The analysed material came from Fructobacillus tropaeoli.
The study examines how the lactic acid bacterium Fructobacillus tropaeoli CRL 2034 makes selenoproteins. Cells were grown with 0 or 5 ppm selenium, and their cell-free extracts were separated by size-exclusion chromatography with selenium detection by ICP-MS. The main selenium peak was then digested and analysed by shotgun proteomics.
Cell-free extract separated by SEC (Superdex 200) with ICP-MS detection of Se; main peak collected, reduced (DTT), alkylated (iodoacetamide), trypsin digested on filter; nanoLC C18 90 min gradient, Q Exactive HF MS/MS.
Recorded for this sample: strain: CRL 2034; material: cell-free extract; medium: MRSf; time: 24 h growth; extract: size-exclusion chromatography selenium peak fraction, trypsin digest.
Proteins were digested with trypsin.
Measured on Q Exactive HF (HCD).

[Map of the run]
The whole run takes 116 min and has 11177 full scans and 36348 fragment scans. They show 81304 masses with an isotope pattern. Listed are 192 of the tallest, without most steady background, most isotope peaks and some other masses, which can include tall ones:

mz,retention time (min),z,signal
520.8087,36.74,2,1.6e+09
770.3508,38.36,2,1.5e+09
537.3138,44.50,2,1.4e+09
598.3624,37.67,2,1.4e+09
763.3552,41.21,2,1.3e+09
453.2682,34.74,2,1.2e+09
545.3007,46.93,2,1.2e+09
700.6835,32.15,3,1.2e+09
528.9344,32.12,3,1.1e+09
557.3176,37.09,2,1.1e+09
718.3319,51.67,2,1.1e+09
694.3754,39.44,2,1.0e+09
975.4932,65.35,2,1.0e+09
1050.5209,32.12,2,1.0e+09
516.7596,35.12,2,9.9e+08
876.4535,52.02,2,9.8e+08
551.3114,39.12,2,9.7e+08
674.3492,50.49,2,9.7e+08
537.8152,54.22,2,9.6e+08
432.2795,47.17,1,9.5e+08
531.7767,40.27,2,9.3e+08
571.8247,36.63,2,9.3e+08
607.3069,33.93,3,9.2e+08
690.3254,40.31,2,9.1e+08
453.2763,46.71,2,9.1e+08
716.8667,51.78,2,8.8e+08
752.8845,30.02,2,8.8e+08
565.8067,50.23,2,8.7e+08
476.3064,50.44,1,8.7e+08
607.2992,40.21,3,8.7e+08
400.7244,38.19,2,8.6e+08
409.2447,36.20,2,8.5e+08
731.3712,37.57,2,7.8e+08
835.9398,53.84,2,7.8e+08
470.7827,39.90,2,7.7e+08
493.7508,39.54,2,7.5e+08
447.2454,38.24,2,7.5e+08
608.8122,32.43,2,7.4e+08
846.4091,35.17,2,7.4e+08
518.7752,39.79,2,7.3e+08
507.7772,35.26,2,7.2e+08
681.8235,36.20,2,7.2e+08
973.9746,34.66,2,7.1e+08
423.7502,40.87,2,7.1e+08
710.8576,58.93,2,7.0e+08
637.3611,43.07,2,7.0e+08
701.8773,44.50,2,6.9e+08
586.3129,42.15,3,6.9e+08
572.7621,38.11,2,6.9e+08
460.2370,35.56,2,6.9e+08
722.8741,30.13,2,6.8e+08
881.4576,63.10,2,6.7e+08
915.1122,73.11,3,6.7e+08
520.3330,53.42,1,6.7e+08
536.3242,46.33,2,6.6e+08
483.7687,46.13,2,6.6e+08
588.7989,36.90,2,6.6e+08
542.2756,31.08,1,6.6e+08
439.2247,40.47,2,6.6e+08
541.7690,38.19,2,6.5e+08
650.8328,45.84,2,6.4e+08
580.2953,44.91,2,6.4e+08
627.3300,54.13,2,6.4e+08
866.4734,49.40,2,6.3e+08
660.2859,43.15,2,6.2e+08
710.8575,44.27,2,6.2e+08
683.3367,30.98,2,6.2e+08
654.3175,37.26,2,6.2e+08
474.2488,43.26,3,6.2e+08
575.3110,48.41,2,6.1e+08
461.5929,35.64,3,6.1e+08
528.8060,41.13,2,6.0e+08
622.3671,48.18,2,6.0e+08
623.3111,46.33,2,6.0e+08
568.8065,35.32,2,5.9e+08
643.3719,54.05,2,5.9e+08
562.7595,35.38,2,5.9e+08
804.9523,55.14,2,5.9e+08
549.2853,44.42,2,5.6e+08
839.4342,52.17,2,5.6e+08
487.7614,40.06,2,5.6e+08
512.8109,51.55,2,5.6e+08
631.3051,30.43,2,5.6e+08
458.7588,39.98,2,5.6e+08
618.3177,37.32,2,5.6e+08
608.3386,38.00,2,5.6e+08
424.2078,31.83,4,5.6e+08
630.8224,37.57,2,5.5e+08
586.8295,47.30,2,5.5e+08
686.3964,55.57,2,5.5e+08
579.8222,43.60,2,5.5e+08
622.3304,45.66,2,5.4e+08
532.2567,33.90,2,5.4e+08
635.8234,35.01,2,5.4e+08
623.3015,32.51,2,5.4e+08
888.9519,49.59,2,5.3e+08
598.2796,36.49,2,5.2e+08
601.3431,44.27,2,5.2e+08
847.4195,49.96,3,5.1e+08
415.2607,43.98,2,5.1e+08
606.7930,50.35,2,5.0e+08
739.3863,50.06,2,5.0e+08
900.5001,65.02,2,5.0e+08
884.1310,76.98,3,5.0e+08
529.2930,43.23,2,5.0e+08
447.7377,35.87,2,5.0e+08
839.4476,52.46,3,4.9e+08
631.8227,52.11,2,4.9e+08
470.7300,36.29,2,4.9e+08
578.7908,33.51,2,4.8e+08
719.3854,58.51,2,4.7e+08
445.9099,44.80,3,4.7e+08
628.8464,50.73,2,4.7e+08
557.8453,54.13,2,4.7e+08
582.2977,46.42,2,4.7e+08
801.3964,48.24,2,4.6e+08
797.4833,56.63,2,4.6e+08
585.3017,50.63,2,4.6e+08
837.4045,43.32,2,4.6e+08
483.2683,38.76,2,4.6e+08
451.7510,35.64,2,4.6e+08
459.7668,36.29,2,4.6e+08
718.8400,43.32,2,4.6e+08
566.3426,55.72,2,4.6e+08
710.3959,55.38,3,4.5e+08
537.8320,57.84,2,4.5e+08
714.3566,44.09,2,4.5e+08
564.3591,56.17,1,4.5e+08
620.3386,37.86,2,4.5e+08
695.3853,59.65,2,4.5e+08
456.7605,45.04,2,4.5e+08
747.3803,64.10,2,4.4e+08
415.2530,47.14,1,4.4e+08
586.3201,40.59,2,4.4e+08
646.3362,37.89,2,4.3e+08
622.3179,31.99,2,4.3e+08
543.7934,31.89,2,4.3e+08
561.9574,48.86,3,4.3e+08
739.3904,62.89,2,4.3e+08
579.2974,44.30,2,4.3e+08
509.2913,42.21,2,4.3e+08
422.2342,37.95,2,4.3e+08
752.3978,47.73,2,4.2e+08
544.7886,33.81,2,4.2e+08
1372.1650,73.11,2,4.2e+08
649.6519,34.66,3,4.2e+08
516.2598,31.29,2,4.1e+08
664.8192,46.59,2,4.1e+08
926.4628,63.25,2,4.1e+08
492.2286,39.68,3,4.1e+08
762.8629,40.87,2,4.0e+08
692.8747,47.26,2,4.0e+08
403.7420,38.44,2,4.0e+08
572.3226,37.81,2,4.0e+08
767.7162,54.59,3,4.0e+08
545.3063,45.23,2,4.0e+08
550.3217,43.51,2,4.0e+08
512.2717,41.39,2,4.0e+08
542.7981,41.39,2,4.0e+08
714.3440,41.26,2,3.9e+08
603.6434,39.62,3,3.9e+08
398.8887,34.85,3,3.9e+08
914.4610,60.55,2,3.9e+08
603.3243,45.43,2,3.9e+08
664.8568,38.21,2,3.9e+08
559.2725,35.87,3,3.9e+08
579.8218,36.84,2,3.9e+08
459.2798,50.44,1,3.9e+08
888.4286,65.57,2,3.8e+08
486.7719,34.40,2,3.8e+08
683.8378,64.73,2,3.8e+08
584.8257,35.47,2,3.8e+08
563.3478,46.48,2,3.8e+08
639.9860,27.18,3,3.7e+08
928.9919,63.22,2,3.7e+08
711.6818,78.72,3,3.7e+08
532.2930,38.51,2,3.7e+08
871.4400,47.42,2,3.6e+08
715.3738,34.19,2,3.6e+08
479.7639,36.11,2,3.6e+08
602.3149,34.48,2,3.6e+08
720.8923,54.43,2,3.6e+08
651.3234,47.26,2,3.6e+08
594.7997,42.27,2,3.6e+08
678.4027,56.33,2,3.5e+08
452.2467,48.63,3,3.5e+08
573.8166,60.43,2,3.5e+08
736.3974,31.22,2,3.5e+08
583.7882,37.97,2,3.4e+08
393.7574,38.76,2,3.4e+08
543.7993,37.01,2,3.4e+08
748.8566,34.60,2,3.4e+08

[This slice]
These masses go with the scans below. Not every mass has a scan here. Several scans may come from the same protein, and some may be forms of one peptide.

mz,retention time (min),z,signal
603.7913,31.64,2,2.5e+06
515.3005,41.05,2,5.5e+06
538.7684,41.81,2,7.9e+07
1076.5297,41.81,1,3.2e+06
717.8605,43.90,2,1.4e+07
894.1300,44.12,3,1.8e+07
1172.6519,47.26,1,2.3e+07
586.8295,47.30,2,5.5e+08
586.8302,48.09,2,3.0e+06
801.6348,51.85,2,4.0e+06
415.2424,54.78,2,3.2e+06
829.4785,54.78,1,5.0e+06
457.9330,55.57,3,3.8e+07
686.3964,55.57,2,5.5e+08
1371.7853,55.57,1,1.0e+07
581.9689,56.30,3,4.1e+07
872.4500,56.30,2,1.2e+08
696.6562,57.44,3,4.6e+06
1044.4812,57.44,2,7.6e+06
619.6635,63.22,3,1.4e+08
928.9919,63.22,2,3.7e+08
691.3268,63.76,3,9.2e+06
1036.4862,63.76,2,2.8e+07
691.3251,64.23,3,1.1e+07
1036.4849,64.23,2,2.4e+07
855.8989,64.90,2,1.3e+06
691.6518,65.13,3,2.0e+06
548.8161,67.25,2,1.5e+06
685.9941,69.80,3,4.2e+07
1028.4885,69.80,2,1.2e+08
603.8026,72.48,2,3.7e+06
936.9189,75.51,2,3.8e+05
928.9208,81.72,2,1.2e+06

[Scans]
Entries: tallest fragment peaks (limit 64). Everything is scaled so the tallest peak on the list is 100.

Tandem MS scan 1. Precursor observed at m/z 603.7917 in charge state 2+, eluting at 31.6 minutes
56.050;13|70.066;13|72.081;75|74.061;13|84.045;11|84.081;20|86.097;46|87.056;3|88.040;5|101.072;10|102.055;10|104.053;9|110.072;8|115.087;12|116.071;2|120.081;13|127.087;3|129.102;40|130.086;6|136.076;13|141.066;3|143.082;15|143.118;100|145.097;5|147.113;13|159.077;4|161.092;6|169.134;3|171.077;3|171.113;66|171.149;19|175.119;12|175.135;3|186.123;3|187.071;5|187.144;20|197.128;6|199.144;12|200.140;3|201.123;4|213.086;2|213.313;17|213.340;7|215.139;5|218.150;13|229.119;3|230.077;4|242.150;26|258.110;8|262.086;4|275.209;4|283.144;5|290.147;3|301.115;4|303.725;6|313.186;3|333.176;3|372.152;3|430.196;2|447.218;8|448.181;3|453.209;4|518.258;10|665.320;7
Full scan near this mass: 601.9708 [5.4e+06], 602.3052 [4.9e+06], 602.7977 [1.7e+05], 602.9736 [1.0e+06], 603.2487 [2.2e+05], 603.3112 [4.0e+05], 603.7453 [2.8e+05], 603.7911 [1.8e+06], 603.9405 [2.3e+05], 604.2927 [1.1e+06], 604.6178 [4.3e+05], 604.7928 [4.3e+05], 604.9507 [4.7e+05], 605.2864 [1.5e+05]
Matched peaks: {"147.11": "y1 +K", "218.15": "y2 +A", "333.18": "y3 +D", "447.22": "y4 +N", "518.26": "y5 +A", "665.32": "y6 +F", "171.11": "b2 +AV", "242.15": "b3 +A", "313.19": "b4 +A", "129.10": "y1-18", "130.09": "y1-17", "200.14": "y2-18", "201.12": "y2-17", "430.20": "y4-17", "143.12": "a2", "115.09": "int. AA-28", "143.08": "int. AA", "159.08": "int. AD-28", "187.07": "int. AD", "230.08": "int. DN", "258.11": "int. AAD", "301.12": "int. ADN", "372.15": "int. AADN", "448.18": "int. ADNF", "72.08": "imm(V)", "84.08": "imm(K-17)", "87.06": "imm(N)", "88.04": "imm(D)", "120.08": "imm(F)"}
Peptide: AVAADNFANDAK
Est. probability: 99%

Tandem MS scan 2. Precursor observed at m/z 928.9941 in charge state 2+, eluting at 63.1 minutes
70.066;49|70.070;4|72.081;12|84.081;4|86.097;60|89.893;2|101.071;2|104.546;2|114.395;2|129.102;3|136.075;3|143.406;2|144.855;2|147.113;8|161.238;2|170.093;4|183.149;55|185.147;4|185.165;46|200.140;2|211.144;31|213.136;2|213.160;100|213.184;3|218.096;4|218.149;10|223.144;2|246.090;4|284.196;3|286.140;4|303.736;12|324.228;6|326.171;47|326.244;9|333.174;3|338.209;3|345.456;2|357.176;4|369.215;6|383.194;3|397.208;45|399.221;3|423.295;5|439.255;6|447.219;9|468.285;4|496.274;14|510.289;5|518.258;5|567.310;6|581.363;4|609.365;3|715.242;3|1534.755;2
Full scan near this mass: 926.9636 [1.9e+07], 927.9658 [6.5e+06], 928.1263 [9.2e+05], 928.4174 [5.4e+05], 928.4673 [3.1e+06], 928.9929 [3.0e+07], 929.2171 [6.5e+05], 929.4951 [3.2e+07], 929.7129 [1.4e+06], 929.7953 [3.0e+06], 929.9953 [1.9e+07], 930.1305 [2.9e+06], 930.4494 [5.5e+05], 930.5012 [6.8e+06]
Relative to scan 1, this peptide measures about 650.40 Da heavier. Recurring here: that scan's y1, y2, y3, y4 and y5.
Matched peaks: {"147.11": "y1 +K", "218.15": "y2 +A", "333.17": "y3 +D", "447.22": "y4 +N", "518.26": "y5 +A", "213.16": "b2 +LV", "326.24": "b3 +L", "423.30": "b4 +P", "129.10": "y1-18", "200.14": "y2-18", "185.17": "a2", "183.15": "int. LP-28", "211.14": "int. LP", "286.14": "int. DAV", "324.23": "int. LPI", "326.17": "int. PID", "357.18": "int. DAVA", "397.21": "int. PIDA", "399.22": "int. IDAV", "439.26": "int. LPID", "496.27": "int. PIDAV", "567.31": "int. PIDAVA", "70.07": "imm(P)", "72.08": "imm(V)", "84.08": "imm(K-17)", "86.10": "imm(L/I)"}
Peptide: LVLPIDAVAADNFANDAK
Est. probability: 90%

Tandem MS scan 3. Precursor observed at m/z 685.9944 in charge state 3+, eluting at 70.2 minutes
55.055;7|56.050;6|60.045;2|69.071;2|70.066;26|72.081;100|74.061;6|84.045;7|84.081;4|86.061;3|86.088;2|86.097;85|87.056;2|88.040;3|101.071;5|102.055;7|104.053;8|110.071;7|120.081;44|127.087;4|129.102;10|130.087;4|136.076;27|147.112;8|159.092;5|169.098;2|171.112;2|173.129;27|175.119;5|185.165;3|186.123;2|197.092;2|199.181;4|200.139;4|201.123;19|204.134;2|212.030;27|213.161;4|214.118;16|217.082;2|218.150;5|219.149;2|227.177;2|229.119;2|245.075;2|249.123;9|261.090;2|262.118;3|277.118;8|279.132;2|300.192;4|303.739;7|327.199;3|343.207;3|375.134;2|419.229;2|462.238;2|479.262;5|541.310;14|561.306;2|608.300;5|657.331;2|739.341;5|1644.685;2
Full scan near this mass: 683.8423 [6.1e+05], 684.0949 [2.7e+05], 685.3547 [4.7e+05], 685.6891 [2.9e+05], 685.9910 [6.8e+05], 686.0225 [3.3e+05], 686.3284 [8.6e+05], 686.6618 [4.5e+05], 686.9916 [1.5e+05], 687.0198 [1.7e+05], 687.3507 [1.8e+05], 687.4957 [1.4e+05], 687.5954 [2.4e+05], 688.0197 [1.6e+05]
Matched peaks: {"147.11": "y1 +K", "74.06": "y1^2", "218.15": "y2 +A", "479.26": "y4 +NF", "608.30": "y5 +E", "739.34": "y6 +M", "201.12": "b2 +TV", "300.19": "b3 +V", "657.33": "b6 +WNG", "129.10": "y1-18", "130.09": "y1-17", "200.14": "y2-18", "462.24": "y4-17", "173.13": "a2", "249.12": "int. FE-28", "261.09": "int. EM", "262.12": "int. NF", "277.12": "int. FE", "375.13": "int. MEN", "70.07": "imm(P)", "72.08": "imm(V)", "84.05": "imm(E-18)", "84.08": "imm(K-17)", "87.06": "imm(N)", "102.06": "imm(E)", "104.05": "imm(M)", "120.08": "imm(F)", "159.09": "imm(W)"}
Peptide: TVVWNGPMGVFEMENFAK
Est. probability: 90%

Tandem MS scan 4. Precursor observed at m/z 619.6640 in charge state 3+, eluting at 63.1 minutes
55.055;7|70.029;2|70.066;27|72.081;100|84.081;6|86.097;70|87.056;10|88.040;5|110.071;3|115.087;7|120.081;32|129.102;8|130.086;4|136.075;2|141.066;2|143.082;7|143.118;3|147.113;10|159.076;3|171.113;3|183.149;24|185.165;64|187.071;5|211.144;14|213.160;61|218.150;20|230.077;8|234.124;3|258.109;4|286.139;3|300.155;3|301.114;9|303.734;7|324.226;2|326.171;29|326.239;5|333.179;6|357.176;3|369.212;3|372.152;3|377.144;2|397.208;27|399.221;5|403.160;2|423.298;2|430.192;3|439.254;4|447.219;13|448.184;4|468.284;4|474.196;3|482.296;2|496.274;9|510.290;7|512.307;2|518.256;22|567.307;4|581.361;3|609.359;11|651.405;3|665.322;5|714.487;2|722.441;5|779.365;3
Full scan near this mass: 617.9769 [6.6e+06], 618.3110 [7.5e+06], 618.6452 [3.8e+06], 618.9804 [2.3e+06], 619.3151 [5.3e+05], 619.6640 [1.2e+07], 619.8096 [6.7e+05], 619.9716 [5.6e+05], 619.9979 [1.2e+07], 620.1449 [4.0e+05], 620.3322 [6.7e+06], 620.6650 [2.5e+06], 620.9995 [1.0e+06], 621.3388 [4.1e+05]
Same neutral mass as scan 2, in a different charge state and at about the same time. The peaks in common include that scan's b2, b3, b4, y1, y2, y3, y4 and y5.
Matched peaks: {"147.11": "y1 +K", "218.15": "y2 +A", "333.18": "y3 +D", "447.22": "y4 +N", "518.26": "y5 +A", "665.32": "y6 +F", "779.37": "y7 +N", "213.16": "b2 +LV", "326.24": "b3 +L", "423.30": "b4 +P", "651.41": "b6 +ID", "722.44": "b7 +A", "129.10": "y1-18", "130.09": "y1-17", "430.19": "y4-17", "185.17": "a2", "115.09": "int. AA-28", "143.08": "int. AA", "143.12": "int. AV-28", "159.08": "int. DA-28", "171.11": "int. AV", "183.15": "int. LP-28", "187.07": "int. DA", "211.14": "int. LP", "230.08": "int. DN", "258.11": "int. AAD", "286.14": "int. DAV", "300.16": "int. IDA", "301.11": "int. ADN", "324.23": "int. LPI", "326.17": "int. PID", "357.18": "int. DAVA", "372.15": "int. AADN", "377.14": "int. DNF", "397.21": "int. PIDA", "399.22": "int. IDAV", "439.25": "int. LPID", "448.18": "int. ADNF", "496.27": "int. PIDAV", "70.07": "imm(P)", "72.08": "imm(V)", "84.08": "imm(K-17)", "86.10": "imm(L/I)", "87.06": "imm(N)", "88.04": "imm(D)", "120.08": "imm(F)"}
Peptide: LVLPIDAVAADNFANDAK
Est. probability: 99%

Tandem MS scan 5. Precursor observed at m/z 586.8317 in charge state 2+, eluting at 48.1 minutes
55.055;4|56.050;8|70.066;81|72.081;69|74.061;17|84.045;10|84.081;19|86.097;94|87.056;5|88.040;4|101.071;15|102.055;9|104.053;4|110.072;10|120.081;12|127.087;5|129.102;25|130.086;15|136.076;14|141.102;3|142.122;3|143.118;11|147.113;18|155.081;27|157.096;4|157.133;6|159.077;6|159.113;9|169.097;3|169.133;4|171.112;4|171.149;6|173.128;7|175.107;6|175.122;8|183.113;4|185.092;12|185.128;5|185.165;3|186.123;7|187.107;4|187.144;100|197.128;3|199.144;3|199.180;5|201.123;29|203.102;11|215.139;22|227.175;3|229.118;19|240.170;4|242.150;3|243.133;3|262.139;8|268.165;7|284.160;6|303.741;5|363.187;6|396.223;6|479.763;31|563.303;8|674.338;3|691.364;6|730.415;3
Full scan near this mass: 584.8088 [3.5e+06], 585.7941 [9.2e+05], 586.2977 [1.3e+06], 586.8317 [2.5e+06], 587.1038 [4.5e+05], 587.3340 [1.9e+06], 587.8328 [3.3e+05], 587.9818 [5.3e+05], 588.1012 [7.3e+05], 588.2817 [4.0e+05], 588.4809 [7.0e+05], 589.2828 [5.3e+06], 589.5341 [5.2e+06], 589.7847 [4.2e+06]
Matched peaks: {"147.11": "y1 +K", "262.14": "y2 +D", "363.19": "y3 +T", "563.30": "y5 +SL", "691.36": "y6 +Q", "479.76": "y9^2 +PGI", "215.14": "b2 +TL", "129.10": "y1-18", "130.09": "y1-17", "674.34": "y6-17", "197.13": "b2-18", "74.06": "a1", "187.14": "a2", "127.09": "int. PG-28", "143.12": "int. GI-28", "155.08": "int. PG", "171.11": "int. GI", "173.13": "int. SL-28", "183.11": "int. SL-18", "201.12": "int. SL", "242.15": "int. IQ", "268.17": "int. LPG", "396.22": "int. PGIQ", "70.07": "imm(P)", "84.05": "imm(Q-17)", "84.08": "imm(K-17)", "86.10": "imm(L/I)", "88.04": "imm(D)", "101.07": "imm(Q)"}
Peptide: TLPGIQSLTDK
Est. probability: 99%

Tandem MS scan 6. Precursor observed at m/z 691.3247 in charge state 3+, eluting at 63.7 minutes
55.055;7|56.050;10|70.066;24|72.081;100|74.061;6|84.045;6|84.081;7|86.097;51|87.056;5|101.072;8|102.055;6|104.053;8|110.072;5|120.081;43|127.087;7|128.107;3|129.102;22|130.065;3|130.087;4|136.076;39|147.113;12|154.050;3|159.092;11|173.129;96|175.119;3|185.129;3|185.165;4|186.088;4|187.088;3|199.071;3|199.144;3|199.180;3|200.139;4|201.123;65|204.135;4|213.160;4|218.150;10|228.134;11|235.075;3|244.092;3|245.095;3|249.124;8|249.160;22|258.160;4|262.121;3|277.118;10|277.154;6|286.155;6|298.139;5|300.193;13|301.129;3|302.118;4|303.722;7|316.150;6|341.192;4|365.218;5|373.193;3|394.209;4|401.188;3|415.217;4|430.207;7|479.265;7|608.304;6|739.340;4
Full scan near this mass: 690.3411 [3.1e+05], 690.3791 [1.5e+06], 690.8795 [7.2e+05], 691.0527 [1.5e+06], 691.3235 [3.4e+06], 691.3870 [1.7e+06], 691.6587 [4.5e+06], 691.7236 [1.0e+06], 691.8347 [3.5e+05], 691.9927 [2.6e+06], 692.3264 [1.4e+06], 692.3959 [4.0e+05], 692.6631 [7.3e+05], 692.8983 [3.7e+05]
Relative to scan 3, the neutral mass is about 15.99 Da heavier. Shared peaks include that scan's b2, b3, y1, y1^2, y2, y4, y5 and y6.
Matched peaks: {"147.11": "y1 +K", "74.06": "y1^2", "218.15": "y2 +A", "365.22": "y3 +F", "479.27": "y4 +N", "608.30": "y5 +E", "739.34": "y6 +M", "201.12": "b2 +TV", "300.19": "b3 +V", "129.10": "y1-18", "130.09": "y1-17", "200.14": "y2-18", "173.13": "a2", "199.14": "int. VV", "244.09": "int. EN", "245.10": "int. PM(ox)", "249.12": "int. FE-28", "258.16": "int. VW-28", "262.12": "int. NF", "277.12": "int. FE", "286.16": "int. VW", "301.13": "int. WN", "302.12": "int. GPM(ox)", "401.19": "int. PM(ox)GV", "70.07": "imm(P)", "72.08": "imm(V)", "84.05": "imm(E-18)", "84.08": "imm(K-17)", "87.06": "imm(N)", "102.06": "imm(E)", "104.05": "imm(M)", "120.08": "imm(F)", "159.09": "imm(W)"}
Peptide: TVVWNGPM(ox)GVFEMENFAK
Est. probability: 80%
Competing matches: TVVWNGPMGVFEM(ox)ENFAK (10%)

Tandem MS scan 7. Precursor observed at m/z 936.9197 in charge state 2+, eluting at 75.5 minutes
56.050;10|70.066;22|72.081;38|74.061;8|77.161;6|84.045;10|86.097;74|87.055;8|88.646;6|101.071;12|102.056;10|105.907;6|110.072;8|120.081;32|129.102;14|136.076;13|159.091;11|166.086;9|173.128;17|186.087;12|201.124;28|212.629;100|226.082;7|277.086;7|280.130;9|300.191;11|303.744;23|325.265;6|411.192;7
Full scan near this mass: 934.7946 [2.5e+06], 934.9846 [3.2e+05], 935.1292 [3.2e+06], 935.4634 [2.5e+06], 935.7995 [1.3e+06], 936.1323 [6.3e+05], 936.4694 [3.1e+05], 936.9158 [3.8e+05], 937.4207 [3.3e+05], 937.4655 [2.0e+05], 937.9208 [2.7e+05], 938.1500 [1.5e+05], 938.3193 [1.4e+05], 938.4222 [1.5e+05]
Matched peaks: {"166.09": "y1 +F", "280.13": "y2 +N", "201.12": "b2 +TV", "300.19": "b3 +V", "74.06": "a1", "173.13": "a2", "70.07": "imm(P)", "72.08": "imm(V)", "84.05": "imm(E-18)", "87.06": "imm(N)", "102.06": "imm(E)", "120.08": "imm(F)", "159.09": "imm(W)"}
Peptide: TVVWNGPMGVFEM(ox)ENF
Est. probability: 25%
Competing matches: TVVWNGPM(ox)GVFEMENF (20%)

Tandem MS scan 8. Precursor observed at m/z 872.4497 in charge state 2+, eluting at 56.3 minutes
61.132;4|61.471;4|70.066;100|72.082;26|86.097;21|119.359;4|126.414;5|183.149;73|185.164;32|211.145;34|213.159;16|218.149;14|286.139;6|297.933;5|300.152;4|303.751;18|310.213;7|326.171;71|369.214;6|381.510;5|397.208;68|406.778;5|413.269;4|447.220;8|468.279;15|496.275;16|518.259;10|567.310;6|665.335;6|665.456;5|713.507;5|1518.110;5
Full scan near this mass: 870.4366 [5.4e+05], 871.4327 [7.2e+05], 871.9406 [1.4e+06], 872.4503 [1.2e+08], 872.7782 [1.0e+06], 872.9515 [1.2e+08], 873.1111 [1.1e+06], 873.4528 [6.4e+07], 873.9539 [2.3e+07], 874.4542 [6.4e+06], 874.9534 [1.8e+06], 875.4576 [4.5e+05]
Relative to scan 4, this peptide measures about 113.09 Da lighter. Shared peaks include that scan's y2, y4, y5 and y6. Moved by the same mass: scan 4's b3 to 213.16 (b2 here), b4 to 310.21 (b3 here).
Matched peaks: {"218.15": "y2 +AK", "447.22": "y4 +ND", "518.26": "y5 +A", "665.34": "y6 +F", "213.16": "b2 +VL", "310.21": "b3 +P", "185.16": "a2", "286.14": "int. DAV", "326.17": "int. PID", "397.21": "int. PIDA", "496.28": "int. PIDAV", "70.07": "imm(P)", "72.08": "imm(V)", "86.10": "imm(L/I)"}
Peptide: VLPIDAVAADNFANDAK
Est. probability: 90%

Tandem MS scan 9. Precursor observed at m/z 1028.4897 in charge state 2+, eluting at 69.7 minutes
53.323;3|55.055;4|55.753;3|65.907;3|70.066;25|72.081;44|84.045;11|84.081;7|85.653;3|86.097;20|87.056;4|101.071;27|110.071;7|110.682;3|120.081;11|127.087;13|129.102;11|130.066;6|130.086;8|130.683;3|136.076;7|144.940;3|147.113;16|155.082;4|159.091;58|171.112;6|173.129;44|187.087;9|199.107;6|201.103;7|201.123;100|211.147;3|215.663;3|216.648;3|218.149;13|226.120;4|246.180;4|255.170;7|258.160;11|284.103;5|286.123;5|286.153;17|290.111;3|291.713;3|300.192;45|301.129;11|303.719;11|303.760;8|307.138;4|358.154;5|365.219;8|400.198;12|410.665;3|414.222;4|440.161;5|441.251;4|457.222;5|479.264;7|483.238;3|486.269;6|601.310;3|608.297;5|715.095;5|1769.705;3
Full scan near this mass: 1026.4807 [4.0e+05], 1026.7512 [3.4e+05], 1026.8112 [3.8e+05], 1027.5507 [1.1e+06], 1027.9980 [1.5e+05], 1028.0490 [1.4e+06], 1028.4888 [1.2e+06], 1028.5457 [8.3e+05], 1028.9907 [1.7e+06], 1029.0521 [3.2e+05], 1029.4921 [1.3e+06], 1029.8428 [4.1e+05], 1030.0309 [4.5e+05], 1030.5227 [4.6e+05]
Same neutral mass as scan 3, at another charge. The peaks in common include that scan's b2, b3, y1, y2, y4 and y5.
Matched peaks: {"147.11": "y1 +K", "218.15": "y2 +A", "365.22": "y3 +F", "479.26": "y4 +N", "608.30": "y5 +E", "201.12": "b2 +TV", "300.19": "b3 +V", "486.27": "b4 +W", "129.10": "y1-18", "130.09": "y1-17", "173.13": "a2", "127.09": "int. GP-28", "155.08": "int. GP", "258.16": "int. VW-28", "286.12": "int. GPM", "286.15": "int. VW", "301.13": "int. WN", "400.20": "int. VWN", "457.22": "int. VWNG", "70.07": "imm(P)", "72.08": "imm(V)", "84.05": "imm(E-18)", "84.08": "imm(K-17)", "87.06": "imm(N)", "120.08": "imm(F)", "159.09": "imm(W)"}
Peptide: TVVWNGPMGVFEMENFAK
Est. probability: 90%

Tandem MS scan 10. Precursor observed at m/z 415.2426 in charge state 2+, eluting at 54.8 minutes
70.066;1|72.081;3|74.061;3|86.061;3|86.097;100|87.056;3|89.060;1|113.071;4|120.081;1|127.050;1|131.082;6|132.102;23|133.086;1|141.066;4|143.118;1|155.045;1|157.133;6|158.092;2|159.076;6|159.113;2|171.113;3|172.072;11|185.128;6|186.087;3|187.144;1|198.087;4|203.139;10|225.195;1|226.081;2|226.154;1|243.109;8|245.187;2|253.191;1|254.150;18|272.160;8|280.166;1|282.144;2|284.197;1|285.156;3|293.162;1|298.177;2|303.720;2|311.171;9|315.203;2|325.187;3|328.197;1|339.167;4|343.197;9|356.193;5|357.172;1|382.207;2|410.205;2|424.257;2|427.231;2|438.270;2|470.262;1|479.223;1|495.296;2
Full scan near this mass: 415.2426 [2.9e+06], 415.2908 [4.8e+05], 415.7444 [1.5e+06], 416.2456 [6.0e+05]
Matched peaks: {"132.10": "y1 +L", "203.14": "y2 +A", "159.08": "b2 +GT", "272.16": "b3 +L", "343.20": "b4 +A", "185.13": "y2-18", "356.19": "y4-18", "470.26": "y5-17", "141.07": "b2-18", "254.15": "b3-18", "325.19": "b4-18", "438.27": "b5-18", "495.30": "b6-18", "131.08": "a2", "315.20": "a4", "143.12": "int. IG-28", "158.09": "int. NA-28", "171.11": "int. IG", "172.07": "int. GN", "186.09": "int. NA", "243.11": "int. GNA", "285.16": "int. IGN", "74.06": "imm(T)", "86.10": "imm(L/I)", "87.06": "imm(N)"}
Peptide: GTLAIGNAL
Est. probability: 98%

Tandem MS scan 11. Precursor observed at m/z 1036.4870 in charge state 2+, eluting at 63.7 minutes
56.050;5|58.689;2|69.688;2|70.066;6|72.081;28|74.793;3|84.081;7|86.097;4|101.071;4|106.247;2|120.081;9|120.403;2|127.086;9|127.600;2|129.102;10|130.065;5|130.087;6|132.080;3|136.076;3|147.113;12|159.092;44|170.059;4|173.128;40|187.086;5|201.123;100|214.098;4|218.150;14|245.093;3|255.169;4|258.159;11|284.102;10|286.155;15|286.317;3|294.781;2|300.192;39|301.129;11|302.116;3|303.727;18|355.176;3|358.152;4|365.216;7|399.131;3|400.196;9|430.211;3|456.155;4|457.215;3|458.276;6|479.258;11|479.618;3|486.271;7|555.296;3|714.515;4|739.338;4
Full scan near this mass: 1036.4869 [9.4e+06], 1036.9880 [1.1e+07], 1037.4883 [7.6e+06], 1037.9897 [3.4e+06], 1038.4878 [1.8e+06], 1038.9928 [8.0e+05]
Relative to scan 9, this peptide measures about 15.99 Da heavier. The peaks in common include scan 9's b2, b3, b4, y1, y2, y3 and y4.
Matched peaks: {"147.11": "y1 +K", "218.15": "y2 +A", "365.22": "y3 +F", "479.26": "y4 +N", "739.34": "y6 +ME", "201.12": "b2 +TV", "300.19": "b3 +V", "486.27": "b4 +W", "129.10": "y1-18", "130.09": "y1-17", "173.13": "a2", "458.28": "a4", "245.09": "int. PM(ox)", "258.16": "int. VW-28", "286.16": "int. VW", "301.13": "int. WN", "302.12": "int. GPM(ox)", "358.15": "int. WNG", "400.20": "int. VWN", "70.07": "imm(P)", "72.08": "imm(V)", "84.08": "imm(K-17)", "120.08": "imm(F)", "159.09": "imm(W)"}
Peptide: TVVWNGPM(ox)GVFEMENFAK
Est. probability: 85%

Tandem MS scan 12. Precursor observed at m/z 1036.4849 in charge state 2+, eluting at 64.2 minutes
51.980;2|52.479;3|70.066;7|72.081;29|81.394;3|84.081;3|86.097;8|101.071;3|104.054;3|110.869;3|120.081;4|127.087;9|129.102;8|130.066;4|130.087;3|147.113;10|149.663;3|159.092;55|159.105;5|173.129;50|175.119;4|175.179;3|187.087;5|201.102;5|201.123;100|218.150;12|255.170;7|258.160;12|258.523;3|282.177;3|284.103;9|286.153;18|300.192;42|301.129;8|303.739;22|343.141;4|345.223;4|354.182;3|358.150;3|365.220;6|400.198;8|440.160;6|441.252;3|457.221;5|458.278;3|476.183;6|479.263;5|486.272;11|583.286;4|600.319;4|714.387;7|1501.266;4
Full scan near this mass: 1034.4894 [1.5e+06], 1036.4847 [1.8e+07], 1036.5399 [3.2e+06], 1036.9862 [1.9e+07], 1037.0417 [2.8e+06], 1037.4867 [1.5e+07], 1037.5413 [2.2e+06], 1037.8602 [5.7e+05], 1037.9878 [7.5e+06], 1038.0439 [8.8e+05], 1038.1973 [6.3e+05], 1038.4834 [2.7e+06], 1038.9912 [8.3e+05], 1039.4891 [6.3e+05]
Same precursor as scan 11 and at about the same time. Recurring here: that scan's b2, b3, b4, y1, y2, y3 and y4.
Matched peaks: {"147.11": "y1 +K", "218.15": "y2 +A", "365.22": "y3 +F", "479.26": "y4 +N", "201.12": "b2 +TV", "300.19": "b3 +V", "486.27": "b4 +W", "600.32": "b5 +N", "129.10": "y1-18", "130.09": "y1-17", "282.18": "b3-18", "583.29": "b5-17", "173.13": "a2", "458.28": "a4", "258.16": "int. VW-28", "286.15": "int. VW", "301.13": "int. WN", "358.15": "int. WNG", "400.20": "int. VWN", "457.22": "int. VWNG", "70.07": "imm(P)", "72.08": "imm(V)", "84.08": "imm(K-17)", "104.05": "imm(M)", "120.08": "imm(F)", "159.09": "imm(W)"}
Peptide: TVVWNGPM(ox)GVFEMENFAK
Est. probability: 60%
Competing matches: TVVWNGPMGVFEM(ox)ENFAK (25%)

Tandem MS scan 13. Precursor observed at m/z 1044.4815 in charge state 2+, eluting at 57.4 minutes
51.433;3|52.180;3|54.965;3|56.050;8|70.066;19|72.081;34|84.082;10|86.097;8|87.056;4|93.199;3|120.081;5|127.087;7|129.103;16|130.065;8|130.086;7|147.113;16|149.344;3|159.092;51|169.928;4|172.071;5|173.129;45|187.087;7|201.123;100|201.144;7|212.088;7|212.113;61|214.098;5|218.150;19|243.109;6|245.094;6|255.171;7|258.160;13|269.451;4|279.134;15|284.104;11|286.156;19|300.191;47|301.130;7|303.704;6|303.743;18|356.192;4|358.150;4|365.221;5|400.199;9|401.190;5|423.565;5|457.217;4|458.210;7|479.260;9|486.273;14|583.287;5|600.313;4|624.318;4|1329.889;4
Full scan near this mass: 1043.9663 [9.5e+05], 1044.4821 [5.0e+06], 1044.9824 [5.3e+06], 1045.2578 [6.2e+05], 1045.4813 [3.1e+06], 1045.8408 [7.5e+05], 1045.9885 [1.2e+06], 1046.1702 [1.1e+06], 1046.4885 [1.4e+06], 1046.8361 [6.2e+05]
Compared with scan 11, the neutral mass is about 15.99 Da heavier. The peaks in common include scan 11's b2, b3, b4, y1, y2, y3 and y4.
Matched peaks: {"147.11": "y1 +K", "218.15": "y2 +A", "365.22": "y3 +F", "479.26": "y4 +N", "201.12": "b2 +TV", "300.19": "b3 +V", "486.27": "b4 +W", "600.31": "b5 +N", "129.10": "y1-18", "130.09": "y1-17", "583.29": "b5-17", "173.13": "a2", "172.07": "int. NG", "245.09": "int. PM(ox)", "258.16": "int. VW-28", "286.16": "int. VW", "301.13": "int. WN", "358.15": "int. WNG", "400.20": "int. VWN", "457.22": "int. VWNG", "70.07": "imm(P)", "72.08": "imm(V)", "84.08": "imm(K-17)", "87.06": "imm(N)", "120.08": "imm(F)", "159.09": "imm(W)"}
Peptide: TVVWNGPM(ox)GVFEM(ox)ENFAK
Est. probability: 90%

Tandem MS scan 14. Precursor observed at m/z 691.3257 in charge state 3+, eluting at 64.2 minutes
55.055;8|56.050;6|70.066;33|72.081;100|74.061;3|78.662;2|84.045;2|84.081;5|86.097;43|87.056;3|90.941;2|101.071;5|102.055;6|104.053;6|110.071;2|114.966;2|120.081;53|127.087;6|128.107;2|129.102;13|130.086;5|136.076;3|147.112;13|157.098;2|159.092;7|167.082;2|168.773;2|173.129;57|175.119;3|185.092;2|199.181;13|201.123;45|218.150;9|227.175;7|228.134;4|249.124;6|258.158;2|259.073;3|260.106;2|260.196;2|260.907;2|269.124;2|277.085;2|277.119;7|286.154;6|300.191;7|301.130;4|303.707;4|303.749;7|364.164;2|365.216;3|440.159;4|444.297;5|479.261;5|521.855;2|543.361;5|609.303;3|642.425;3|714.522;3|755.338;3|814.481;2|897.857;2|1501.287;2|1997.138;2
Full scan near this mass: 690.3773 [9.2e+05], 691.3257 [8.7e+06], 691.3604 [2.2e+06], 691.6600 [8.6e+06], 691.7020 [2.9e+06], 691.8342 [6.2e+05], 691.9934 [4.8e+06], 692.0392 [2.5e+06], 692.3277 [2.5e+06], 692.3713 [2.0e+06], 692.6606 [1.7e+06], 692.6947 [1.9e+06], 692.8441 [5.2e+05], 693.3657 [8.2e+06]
The same neutral mass as scan 11, in a different charge state and at about the same time. A modification may sit on another residue here, which would move the fragments between the two sites. Recurring here: scan 11's b2, b3, y1, y2, y3 and y4.
Matched peaks: {"147.11": "y1 +K", "74.06": "y1^2", "218.15": "y2 +A", "365.22": "y3 +F", "479.26": "y4 +N", "755.34": "y6 +M(ox)E", "201.12": "b2 +TV", "300.19": "b3 +V", "129.10": "y1-18", "130.09": "y1-17", "173.13": "a2", "157.10": "int. GV", "249.12": "int. FE-28", "258.16": "int. VW-28", "259.07": "int. EM(ox)-18", "269.12": "int. NGP", "277.09": "int. EM(ox)", "277.12": "int. FE", "286.15": "int. VW", "301.13": "int. WN", "70.07": "imm(P)", "72.08": "imm(V)", "84.05": "imm(E-18)", "84.08": "imm(K-17)", "87.06": "imm(N)", "102.06": "imm(E)", "104.05": "imm(M)", "120.08": "imm(F)", "159.09": "imm(W)"}
Peptide: TVVWNGPMGVFEM(ox)ENFAK
Est. probability: 90%

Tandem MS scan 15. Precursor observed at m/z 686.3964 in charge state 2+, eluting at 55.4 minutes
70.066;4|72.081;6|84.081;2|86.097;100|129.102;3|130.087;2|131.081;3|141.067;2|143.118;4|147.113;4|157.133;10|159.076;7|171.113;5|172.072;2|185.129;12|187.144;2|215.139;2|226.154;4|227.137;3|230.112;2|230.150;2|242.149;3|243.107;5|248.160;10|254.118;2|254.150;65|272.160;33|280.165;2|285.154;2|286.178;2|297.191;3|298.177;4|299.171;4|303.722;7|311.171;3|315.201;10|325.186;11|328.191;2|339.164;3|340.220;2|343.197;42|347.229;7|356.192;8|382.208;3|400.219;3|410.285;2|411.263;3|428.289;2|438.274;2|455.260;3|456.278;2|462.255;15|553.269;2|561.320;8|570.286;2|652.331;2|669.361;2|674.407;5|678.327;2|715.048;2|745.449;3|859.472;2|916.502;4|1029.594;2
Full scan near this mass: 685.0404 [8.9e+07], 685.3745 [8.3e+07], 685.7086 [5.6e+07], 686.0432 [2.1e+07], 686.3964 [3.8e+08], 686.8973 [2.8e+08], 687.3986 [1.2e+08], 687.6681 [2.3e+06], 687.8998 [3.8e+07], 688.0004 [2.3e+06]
Relative to scan 10, this peptide measures about 542.31 Da heavier. Shared peaks include scan 10's b2, b3 and b4. Shifted by that mass: that scan's y1 to 674.41 (y6 here), y2 to 745.45 (y7 here).
Matched peaks: {"147.11": "y1 +K", "248.16": "y2 +T", "347.23": "y3 +V", "462.26": "y4 +D", "561.32": "y5 +V", "674.41": "y6 +L", "745.45": "y7 +A", "916.50": "y9 +GN", "1029.59": "y10 +I", "159.08": "b2 +GT", "272.16": "b3 +L", "343.20": "b4 +A", "456.28": "b5 +I", "129.10": "y1-18", "130.09": "y1-17", "230.15": "y2-18", "141.07": "b2-18", "254.15": "b3-18", "325.19": "b4-18", "438.27": "b5-18", "131.08": "a2", "315.20": "a4", "428.29": "a5", "143.12": "int. IG-28", "157.13": "int. LA-28", "171.11": "int. IG", "172.07": "int. GN", "185.13": "int. LA", "187.14": "int. TL-28", "215.14": "int. TL", "242.15": "int. AIG", "243.11": "int. GNA", "285.15": "int. IGN", "286.18": "int. TLA", "299.17": "int. NAL", "356.19": "int. AIGN", "72.08": "imm(V)", "84.08": "imm(K-17)", "86.10": "imm(L/I)"}
Peptide: GTLAIGNALVDVTK
Est. probability: 99%

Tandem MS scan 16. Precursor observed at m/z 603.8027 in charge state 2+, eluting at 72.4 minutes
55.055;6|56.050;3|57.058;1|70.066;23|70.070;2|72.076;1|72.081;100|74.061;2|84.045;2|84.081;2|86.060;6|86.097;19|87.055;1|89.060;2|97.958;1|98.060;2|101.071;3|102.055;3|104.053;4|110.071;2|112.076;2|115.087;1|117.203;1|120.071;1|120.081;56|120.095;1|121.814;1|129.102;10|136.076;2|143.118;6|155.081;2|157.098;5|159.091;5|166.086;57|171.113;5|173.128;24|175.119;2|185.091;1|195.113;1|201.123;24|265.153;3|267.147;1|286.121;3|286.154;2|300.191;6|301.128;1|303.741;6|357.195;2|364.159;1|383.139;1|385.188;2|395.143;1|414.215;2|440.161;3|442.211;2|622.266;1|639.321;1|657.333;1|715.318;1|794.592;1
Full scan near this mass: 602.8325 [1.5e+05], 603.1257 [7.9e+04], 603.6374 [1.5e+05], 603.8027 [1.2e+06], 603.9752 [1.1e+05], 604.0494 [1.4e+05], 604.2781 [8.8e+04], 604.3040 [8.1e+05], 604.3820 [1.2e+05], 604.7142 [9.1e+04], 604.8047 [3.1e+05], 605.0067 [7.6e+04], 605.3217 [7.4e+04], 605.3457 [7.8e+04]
Compared with scan 3, this peptide measures about 849.37 Da lighter. Shared peaks include that scan's b2, b3 and b6.
Matched peaks: {"166.09": "y1 +F", "265.15": "y2 +V", "201.12": "b2 +TV", "300.19": "b3 +V", "657.33": "b6 +WNG", "639.32": "b6-18", "74.06": "a1", "173.13": "a2", "129.10": "int. GV-28", "155.08": "int. GP", "157.10": "int. GV", "286.12": "int. GPM", "286.15": "int. VW", "301.13": "int. WN", "385.19": "int. PMGV", "70.07": "imm(P)", "72.08": "imm(V)", "87.06": "imm(N)", "104.05": "imm(M)", "120.08": "imm(F)", "159.09": "imm(W)"}
Peptide: TVVWNGPMGVF
Est. probability: 98%

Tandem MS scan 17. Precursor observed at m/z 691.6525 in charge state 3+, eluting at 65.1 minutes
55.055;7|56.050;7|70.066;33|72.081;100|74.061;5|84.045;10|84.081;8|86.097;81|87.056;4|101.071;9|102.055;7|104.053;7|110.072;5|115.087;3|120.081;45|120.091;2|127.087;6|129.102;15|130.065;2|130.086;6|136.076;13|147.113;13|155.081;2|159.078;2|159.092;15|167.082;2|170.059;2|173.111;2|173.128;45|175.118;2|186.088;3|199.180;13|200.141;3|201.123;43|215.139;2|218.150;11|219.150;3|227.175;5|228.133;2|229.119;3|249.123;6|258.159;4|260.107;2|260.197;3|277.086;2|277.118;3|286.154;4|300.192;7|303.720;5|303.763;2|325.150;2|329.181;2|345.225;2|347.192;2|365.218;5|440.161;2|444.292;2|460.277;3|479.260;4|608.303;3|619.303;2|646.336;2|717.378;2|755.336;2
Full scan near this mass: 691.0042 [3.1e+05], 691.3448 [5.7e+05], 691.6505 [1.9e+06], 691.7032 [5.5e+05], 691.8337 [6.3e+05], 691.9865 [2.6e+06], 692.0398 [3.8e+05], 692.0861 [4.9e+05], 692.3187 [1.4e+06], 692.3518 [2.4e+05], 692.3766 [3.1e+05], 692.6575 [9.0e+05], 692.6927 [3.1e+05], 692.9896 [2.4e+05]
Against scan 11, the neutral mass is about 0.98 Da heavier. The peaks in common include that scan's b2, b3, y1, y2, y3 and y4.
Matched peaks: {"147.11": "y1 +K", "74.06": "y1^2", "218.15": "y2 +A", "365.22": "y3 +F", "479.26": "y4 +N", "608.30": "y5 +E", "755.34": "y6 +M(ox)", "201.12": "b2 +TV", "300.19": "b3 +V", "129.10": "y1-18", "130.09": "y1-17", "200.14": "y2-18", "173.13": "a2", "127.09": "int. GP-28", "155.08": "int. GP", "249.12": "int. FE-28", "258.16": "int. VW-28", "277.09": "int. EM(ox)", "277.12": "int. FE", "286.15": "int. VW", "70.07": "imm(P)", "72.08": "imm(V)", "84.05": "imm(E-18)", "84.08": "imm(K-17)", "87.06": "imm(N)", "102.06": "imm(E)", "104.05": "imm(M)", "120.08": "imm(F)", "159.09": "imm(W)"}
Peptide: TVVWN(deam)GPMGVFEM(ox)ENFAK
Est. probability: 65%

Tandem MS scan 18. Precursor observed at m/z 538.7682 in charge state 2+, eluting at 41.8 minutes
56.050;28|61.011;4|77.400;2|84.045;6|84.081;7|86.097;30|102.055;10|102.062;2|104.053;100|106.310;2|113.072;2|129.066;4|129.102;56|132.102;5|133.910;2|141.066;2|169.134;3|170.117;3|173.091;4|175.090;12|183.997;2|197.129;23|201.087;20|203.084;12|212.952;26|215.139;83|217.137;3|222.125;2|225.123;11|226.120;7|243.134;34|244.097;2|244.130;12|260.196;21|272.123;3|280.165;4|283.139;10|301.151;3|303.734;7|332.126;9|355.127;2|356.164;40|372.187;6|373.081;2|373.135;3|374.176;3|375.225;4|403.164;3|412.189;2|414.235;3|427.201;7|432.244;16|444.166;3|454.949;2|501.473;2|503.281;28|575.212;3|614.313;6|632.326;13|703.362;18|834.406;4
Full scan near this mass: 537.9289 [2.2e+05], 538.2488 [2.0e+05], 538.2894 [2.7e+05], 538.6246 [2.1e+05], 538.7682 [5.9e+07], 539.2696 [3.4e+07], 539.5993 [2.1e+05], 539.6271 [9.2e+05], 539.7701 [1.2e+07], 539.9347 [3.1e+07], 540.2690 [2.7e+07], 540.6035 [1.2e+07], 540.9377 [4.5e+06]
Matched peaks: {"132.10": "y1 +L", "260.20": "y2 +K", "375.23": "y3 +D", "432.24": "y4 +G", "503.28": "y5 +A", "632.33": "y6 +E", "703.36": "y7 +A", "834.41": "y8 +M", "243.13": "b2 +EL", "374.18": "b3 +M", "414.24": "y4-18", "614.31": "y6-18", "225.12": "b2-18", "356.16": "b3-18", "427.20": "b4-18", "102.06": "a1", "215.14": "a2", "129.07": "int. AG", "173.09": "int. AE-28", "175.09": "int. MA-28", "201.09": "int. AE", "203.08": "int. MA", "244.13": "int. DK", "272.12": "int. AEA", "301.15": "int. GDK", "332.13": "int. MAE", "372.19": "int. AGDK", "373.14": "int. EAGD", "403.16": "int. MAEA", "84.05": "imm(E-18)", "84.08": "imm(K-17)", "86.10": "imm(L/I)", "104.05": "imm(M)"}
Peptide: ELMAEAGDKL
Est. probability: 99%

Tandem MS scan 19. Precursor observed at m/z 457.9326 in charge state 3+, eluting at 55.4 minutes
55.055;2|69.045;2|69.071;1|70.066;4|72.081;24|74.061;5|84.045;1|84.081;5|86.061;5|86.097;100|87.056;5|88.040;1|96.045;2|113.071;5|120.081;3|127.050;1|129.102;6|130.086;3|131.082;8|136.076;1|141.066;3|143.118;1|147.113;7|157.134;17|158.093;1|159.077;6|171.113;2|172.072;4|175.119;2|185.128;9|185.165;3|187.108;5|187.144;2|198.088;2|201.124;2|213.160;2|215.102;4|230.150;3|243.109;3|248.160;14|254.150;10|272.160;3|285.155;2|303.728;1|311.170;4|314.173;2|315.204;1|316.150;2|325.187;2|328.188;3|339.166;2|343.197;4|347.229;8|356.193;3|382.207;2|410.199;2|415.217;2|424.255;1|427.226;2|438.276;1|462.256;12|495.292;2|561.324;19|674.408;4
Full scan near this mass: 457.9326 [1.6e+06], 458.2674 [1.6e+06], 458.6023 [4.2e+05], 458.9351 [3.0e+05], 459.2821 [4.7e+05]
The same neutral mass as scan 15, at another charge and at about the same time. The peaks in common include scan 15's b3, b4, y1, y2, y3, y4, y5 and y6.
Matched peaks: {"147.11": "y1 +K", "74.06": "y1^2", "248.16": "y2 +T", "347.23": "y3 +V", "462.26": "y4 +D", "561.32": "y5 +V", "674.41": "y6 +L", "159.08": "b2 +GT", "272.16": "b3 +L", "343.20": "b4 +A", "129.10": "y1-18", "130.09": "y1-17", "230.15": "y2-18", "141.07": "b2-18", "254.15": "b3-18", "325.19": "b4-18", "495.29": "b6-18", "131.08": "a2", "315.20": "a4", "143.12": "int. IG-28", "157.13": "int. LA-28", "171.11": "int. IG", "172.07": "int. GN", "185.13": "int. LA", "185.17": "int. LV-28", "187.11": "int. VD-28", "201.12": "int. VT", "213.16": "int. LV", "215.10": "int. VD", "243.11": "int. GNA", "285.16": "int. IGN", "314.17": "int. VDV", "316.15": "int. DVT", "328.19": "int. LVD", "356.19": "int. AIGN", "415.22": "int. VDVT", "72.08": "imm(V)", "84.08": "imm(K-17)", "86.10": "imm(L/I)", "87.06": "imm(N)", "88.04": "imm(D)"}
Peptide: GTLAIGNALVDVTK
Est. probability: 99%

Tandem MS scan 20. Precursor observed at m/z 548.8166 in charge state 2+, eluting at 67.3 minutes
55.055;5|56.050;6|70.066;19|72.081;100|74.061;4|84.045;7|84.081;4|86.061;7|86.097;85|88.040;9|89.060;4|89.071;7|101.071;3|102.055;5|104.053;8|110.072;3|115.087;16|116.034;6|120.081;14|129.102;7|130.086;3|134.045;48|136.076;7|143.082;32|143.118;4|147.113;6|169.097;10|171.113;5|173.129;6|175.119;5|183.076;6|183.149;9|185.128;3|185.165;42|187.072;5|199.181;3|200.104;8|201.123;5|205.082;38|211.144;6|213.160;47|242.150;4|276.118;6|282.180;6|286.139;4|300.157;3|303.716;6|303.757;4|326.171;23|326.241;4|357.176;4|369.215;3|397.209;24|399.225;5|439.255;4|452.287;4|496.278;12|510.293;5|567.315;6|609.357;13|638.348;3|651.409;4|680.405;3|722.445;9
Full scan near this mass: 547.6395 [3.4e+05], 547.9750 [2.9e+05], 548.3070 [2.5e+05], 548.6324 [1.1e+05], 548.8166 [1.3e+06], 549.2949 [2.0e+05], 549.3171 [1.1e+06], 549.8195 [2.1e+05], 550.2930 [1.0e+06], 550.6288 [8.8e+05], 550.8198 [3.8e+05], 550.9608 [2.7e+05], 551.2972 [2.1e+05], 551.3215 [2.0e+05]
Relative to scan 4, this peptide measures about 760.35 Da lighter. Shared peaks include scan 4's b2, b3, b6 and b7.
Matched peaks: {"134.05": "y1 +D", "205.08": "y2 +A", "276.12": "y3 +A", "213.16": "b2 +LV", "326.24": "b3 +L", "651.41": "b6 +PID", "722.45": "b7 +A", "116.03": "y1-18", "187.07": "y2-18", "357.18": "y4-18", "185.17": "a2", "115.09": "int. AA-28", "143.08": "int. AA", "143.12": "int. AV-28", "171.11": "int. AV", "183.15": "int. LP-28", "211.14": "int. LP", "242.15": "int. AVA", "286.14": "int. DAV", "300.16": "int. IDA", "326.17": "int. PID", "397.21": "int. PIDA", "399.23": "int. IDAV", "439.26": "int. LPID", "496.28": "int. PIDAV", "567.32": "int. PIDAVA", "70.07": "imm(P)", "72.08": "imm(V)", "86.10": "imm(L/I)", "88.04": "imm(D)"}
Peptide: LVLPIDAVAAD
Est. probability: 99%

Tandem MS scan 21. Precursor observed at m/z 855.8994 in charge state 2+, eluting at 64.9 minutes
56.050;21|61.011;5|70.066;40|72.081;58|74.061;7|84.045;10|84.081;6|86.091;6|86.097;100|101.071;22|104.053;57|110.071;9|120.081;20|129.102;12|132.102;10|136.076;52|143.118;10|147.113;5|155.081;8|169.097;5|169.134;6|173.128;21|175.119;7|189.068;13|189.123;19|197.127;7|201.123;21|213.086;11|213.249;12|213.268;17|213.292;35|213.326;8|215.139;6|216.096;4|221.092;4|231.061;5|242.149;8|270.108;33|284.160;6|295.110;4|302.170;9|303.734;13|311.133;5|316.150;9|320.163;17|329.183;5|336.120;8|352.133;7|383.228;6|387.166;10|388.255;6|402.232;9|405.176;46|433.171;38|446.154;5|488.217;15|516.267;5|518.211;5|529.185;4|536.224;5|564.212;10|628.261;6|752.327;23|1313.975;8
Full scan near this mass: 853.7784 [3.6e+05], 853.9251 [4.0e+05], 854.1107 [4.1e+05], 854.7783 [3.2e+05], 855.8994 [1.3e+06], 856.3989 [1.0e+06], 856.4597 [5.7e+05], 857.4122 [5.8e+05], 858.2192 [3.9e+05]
Matched peaks: {"132.10": "y1 +L", "189.12": "y2 +G", "320.16": "y3 +M", "752.33": "y7", "201.12": "b2 +TV", "302.17": "b3 +T", "516.27": "b5 +VD", "284.16": "b3-18", "383.23": "b4-18", "74.06": "a1", "173.13": "a2", "189.07": "int. MG", "213.09": "int. PD", "221.09": "int. GY", "242.15": "int. AGI", "270.11": "int. PDG", "295.11": "int. YM", "316.15": "int. TVD", "336.12": "int. DGY", "352.13": "int. GYM", "433.17": "int. PDGY", "564.21": "int. PDGYM", "70.07": "imm(P)", "72.08": "imm(V)", "86.10": "imm(L/I)", "104.05": "imm(M)", "136.08": "imm(Y)"}
Peptide: TVTVDSDAGIPDGYMGL
Est. probability: 85%

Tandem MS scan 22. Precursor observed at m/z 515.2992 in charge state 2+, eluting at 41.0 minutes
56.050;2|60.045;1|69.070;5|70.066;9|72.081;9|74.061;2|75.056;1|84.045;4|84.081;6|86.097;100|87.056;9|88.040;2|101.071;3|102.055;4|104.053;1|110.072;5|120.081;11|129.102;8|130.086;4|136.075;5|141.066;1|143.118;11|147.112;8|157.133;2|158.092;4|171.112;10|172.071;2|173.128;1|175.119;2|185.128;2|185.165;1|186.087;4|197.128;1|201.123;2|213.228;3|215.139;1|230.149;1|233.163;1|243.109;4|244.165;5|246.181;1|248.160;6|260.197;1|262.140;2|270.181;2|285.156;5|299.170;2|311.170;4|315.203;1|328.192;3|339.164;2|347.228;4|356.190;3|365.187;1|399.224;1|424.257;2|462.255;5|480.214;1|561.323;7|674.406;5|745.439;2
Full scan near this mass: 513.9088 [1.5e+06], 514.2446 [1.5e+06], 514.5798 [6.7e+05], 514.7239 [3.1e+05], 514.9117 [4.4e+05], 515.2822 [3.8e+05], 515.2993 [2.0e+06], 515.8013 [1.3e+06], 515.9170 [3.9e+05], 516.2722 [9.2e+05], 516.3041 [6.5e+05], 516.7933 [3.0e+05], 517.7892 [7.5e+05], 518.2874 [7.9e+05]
Relative to scan 19, this peptide measures about 342.19 Da lighter. Recurring here: scan 19's y1, y2, y3, y4, y5 and y6.
Matched peaks: {"147.11": "y1 +K", "248.16": "y2 +T", "347.23": "y3 +V", "462.26": "y4 +D", "561.32": "y5 +V", "674.41": "y6 +L", "745.44": "y7 +A", "171.11": "b2 +IG", "285.16": "b3 +N", "356.19": "b4 +A", "129.10": "y1-18", "130.09": "y1-17", "230.15": "y2-18", "339.16": "b4-17", "143.12": "a2", "157.13": "int. AL-28", "158.09": "int. NA-28", "172.07": "int. GN", "173.13": "int. VT-28", "185.13": "int. AL", "186.09": "int. NA", "201.12": "int. VT", "243.11": "int. GNA", "299.17": "int. NAL", "399.22": "int. ALVD", "72.08": "imm(V)", "74.06": "imm(T)", "84.08": "imm(K-17)", "86.10": "imm(L/I)", "87.06": "imm(N)", "88.04": "imm(D)"}
Peptide: IGNALVDVTK
Est. probability: 99%

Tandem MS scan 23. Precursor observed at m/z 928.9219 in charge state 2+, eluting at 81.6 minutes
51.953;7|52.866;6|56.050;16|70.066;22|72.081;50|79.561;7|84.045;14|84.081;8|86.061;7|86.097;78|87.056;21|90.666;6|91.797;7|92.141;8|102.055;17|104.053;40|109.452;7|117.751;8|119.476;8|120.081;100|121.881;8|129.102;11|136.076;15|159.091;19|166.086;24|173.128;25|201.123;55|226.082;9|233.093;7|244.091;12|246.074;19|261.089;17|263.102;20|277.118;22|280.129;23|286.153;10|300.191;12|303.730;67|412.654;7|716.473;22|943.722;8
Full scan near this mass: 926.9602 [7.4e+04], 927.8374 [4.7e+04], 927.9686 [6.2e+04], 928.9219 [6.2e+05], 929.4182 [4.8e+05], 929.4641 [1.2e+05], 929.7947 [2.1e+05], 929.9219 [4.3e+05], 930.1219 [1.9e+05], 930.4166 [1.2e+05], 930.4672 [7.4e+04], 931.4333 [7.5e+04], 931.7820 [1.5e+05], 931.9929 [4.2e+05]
Compared with scan 3, this peptide measures about 199.13 Da lighter. Recurring here: scan 3's b2 and b3. Moved by the same mass: that scan's y4 to 280.13 (y2 here).
Matched peaks: {"166.09": "y1 +F", "280.13": "y2 +N", "201.12": "b2 +TV", "300.19": "b3 +V", "263.10": "y2-17", "173.13": "a2", "226.08": "int. EN-18", "233.09": "int. EM-28", "244.09": "int. EN", "261.09": "int. EM", "277.12": "int. FE", "286.15": "int. VW", "70.07": "imm(P)", "72.08": "imm(V)", "84.05": "imm(E-18)", "87.06": "imm(N)", "102.06": "imm(E)", "104.05": "imm(M)", "120.08": "imm(F)", "159.09": "imm(W)"}
Peptide: TVVWNGPMGVFEMENF
Est. probability: 65%

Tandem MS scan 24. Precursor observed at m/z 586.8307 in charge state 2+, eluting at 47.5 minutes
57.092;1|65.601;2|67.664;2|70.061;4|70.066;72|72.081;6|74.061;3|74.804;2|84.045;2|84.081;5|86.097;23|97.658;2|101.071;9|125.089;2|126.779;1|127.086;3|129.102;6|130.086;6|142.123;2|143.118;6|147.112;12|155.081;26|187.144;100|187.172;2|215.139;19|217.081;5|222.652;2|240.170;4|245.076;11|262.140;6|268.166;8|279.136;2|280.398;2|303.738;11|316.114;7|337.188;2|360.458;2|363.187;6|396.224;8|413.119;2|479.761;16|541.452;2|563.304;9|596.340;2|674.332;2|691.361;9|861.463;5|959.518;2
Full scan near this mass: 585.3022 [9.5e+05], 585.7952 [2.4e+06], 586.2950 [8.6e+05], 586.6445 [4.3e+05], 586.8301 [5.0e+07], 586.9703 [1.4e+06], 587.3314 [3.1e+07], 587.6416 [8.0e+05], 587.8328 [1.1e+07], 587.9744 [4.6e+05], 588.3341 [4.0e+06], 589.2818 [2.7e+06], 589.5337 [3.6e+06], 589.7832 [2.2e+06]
The same precursor as scan 5. Recurring here: scan 5's b2, y1, y2, y3, y5, y6 and y9^2.
Matched peaks: {"147.11": "y1 +K", "262.14": "y2 +D", "363.19": "y3 +T", "563.30": "y5 +SL", "691.36": "y6 +Q", "861.46": "y8 +GI", "479.76": "y9^2 +P", "215.14": "b2 +TL", "129.10": "y1-18", "130.09": "y1-17", "674.33": "y6-17", "74.06": "a1", "187.14": "a2", "127.09": "int. PG-28", "155.08": "int. PG", "217.08": "int. TD", "268.17": "int. LPG", "396.22": "int. PGIQ", "596.34": "int. PGIQSL", "70.07": "imm(P)", "84.05": "imm(Q-17)", "84.08": "imm(K-17)", "86.10": "imm(L/I)", "101.07": "imm(Q)"}
Peptide: TLPGIQSLTDK
Est. probability: 99%

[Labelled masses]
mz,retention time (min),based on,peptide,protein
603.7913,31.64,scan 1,AVAADNFANDAK,pgk
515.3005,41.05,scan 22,IGNALVDVTK,pgk
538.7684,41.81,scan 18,ELMAEAGDKL,pgk
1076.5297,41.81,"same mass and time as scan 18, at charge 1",ELMAEAGDKL,pgk
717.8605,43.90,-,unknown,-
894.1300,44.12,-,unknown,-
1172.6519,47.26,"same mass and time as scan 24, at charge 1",TLPGIQSLTDK,pgk
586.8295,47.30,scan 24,TLPGIQSLTDK,pgk
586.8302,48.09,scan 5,TLPGIQSLTDK,pgk
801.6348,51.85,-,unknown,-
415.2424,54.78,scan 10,GTLAIGNAL,pgk
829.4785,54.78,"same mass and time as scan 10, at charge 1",GTLAIGNAL,pgk
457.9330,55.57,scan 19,GTLAIGNALVDVTK,pgk
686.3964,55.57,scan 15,GTLAIGNALVDVTK,pgk
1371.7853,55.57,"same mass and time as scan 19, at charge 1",GTLAIGNALVDVTK,pgk
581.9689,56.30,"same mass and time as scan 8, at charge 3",VLPIDAVAADNFANDAK,pgk
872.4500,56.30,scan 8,VLPIDAVAADNFANDAK,pgk
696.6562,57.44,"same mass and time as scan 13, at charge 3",TVVWNGPM(ox)GVFEM(ox)ENFAK,pgk
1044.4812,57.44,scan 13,TVVWNGPM(ox)GVFEM(ox)ENFAK,pgk
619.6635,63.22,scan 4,LVLPIDAVAADNFANDAK,pgk
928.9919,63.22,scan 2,LVLPIDAVAADNFANDAK,pgk
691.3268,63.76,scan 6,TVVWNGPM(ox)GVFEMENFAK (site uncertain),pgk
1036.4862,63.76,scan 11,TVVWNGPM(ox)GVFEMENFAK,pgk
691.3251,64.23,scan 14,TVVWNGPMGVFEM(ox)ENFAK,pgk
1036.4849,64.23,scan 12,TVVWNGPM(ox)GVFEMENFAK (site uncertain),pgk
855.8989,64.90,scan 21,TVTVDSDAGIPDGYMGL,pgk
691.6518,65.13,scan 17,TVVWN(deam)GPMGVFEM(ox)ENFAK (uncertain),"pgk, if the peptide is right"
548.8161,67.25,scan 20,LVLPIDAVAAD,pgk
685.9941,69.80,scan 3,TVVWNGPMGVFEMENFAK,pgk
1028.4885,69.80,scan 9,TVVWNGPMGVFEMENFAK,pgk
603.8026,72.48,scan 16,TVVWNGPMGVF,pgk
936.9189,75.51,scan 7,TVVWNGPMGVFEM(ox)ENF (only a guess),"pgk, if the peptide is right"
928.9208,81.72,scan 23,TVVWNGPMGVFEMENF (uncertain),"pgk, if the peptide is right"

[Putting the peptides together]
- Scans 1, 2, 3, 4, 5, 6, 8, 9, 10, 11, 12, 13, 14, 15, 16, 18, 19, 20, 21, 22 and 24: 12 peptides of Phosphoglycerate kinase (pgk, A0A3F3H4C0). These scans cover residues 259-302, 321-352 and 395-405 of its 405 residues. Scans 7, 17 and 23 may belong here too.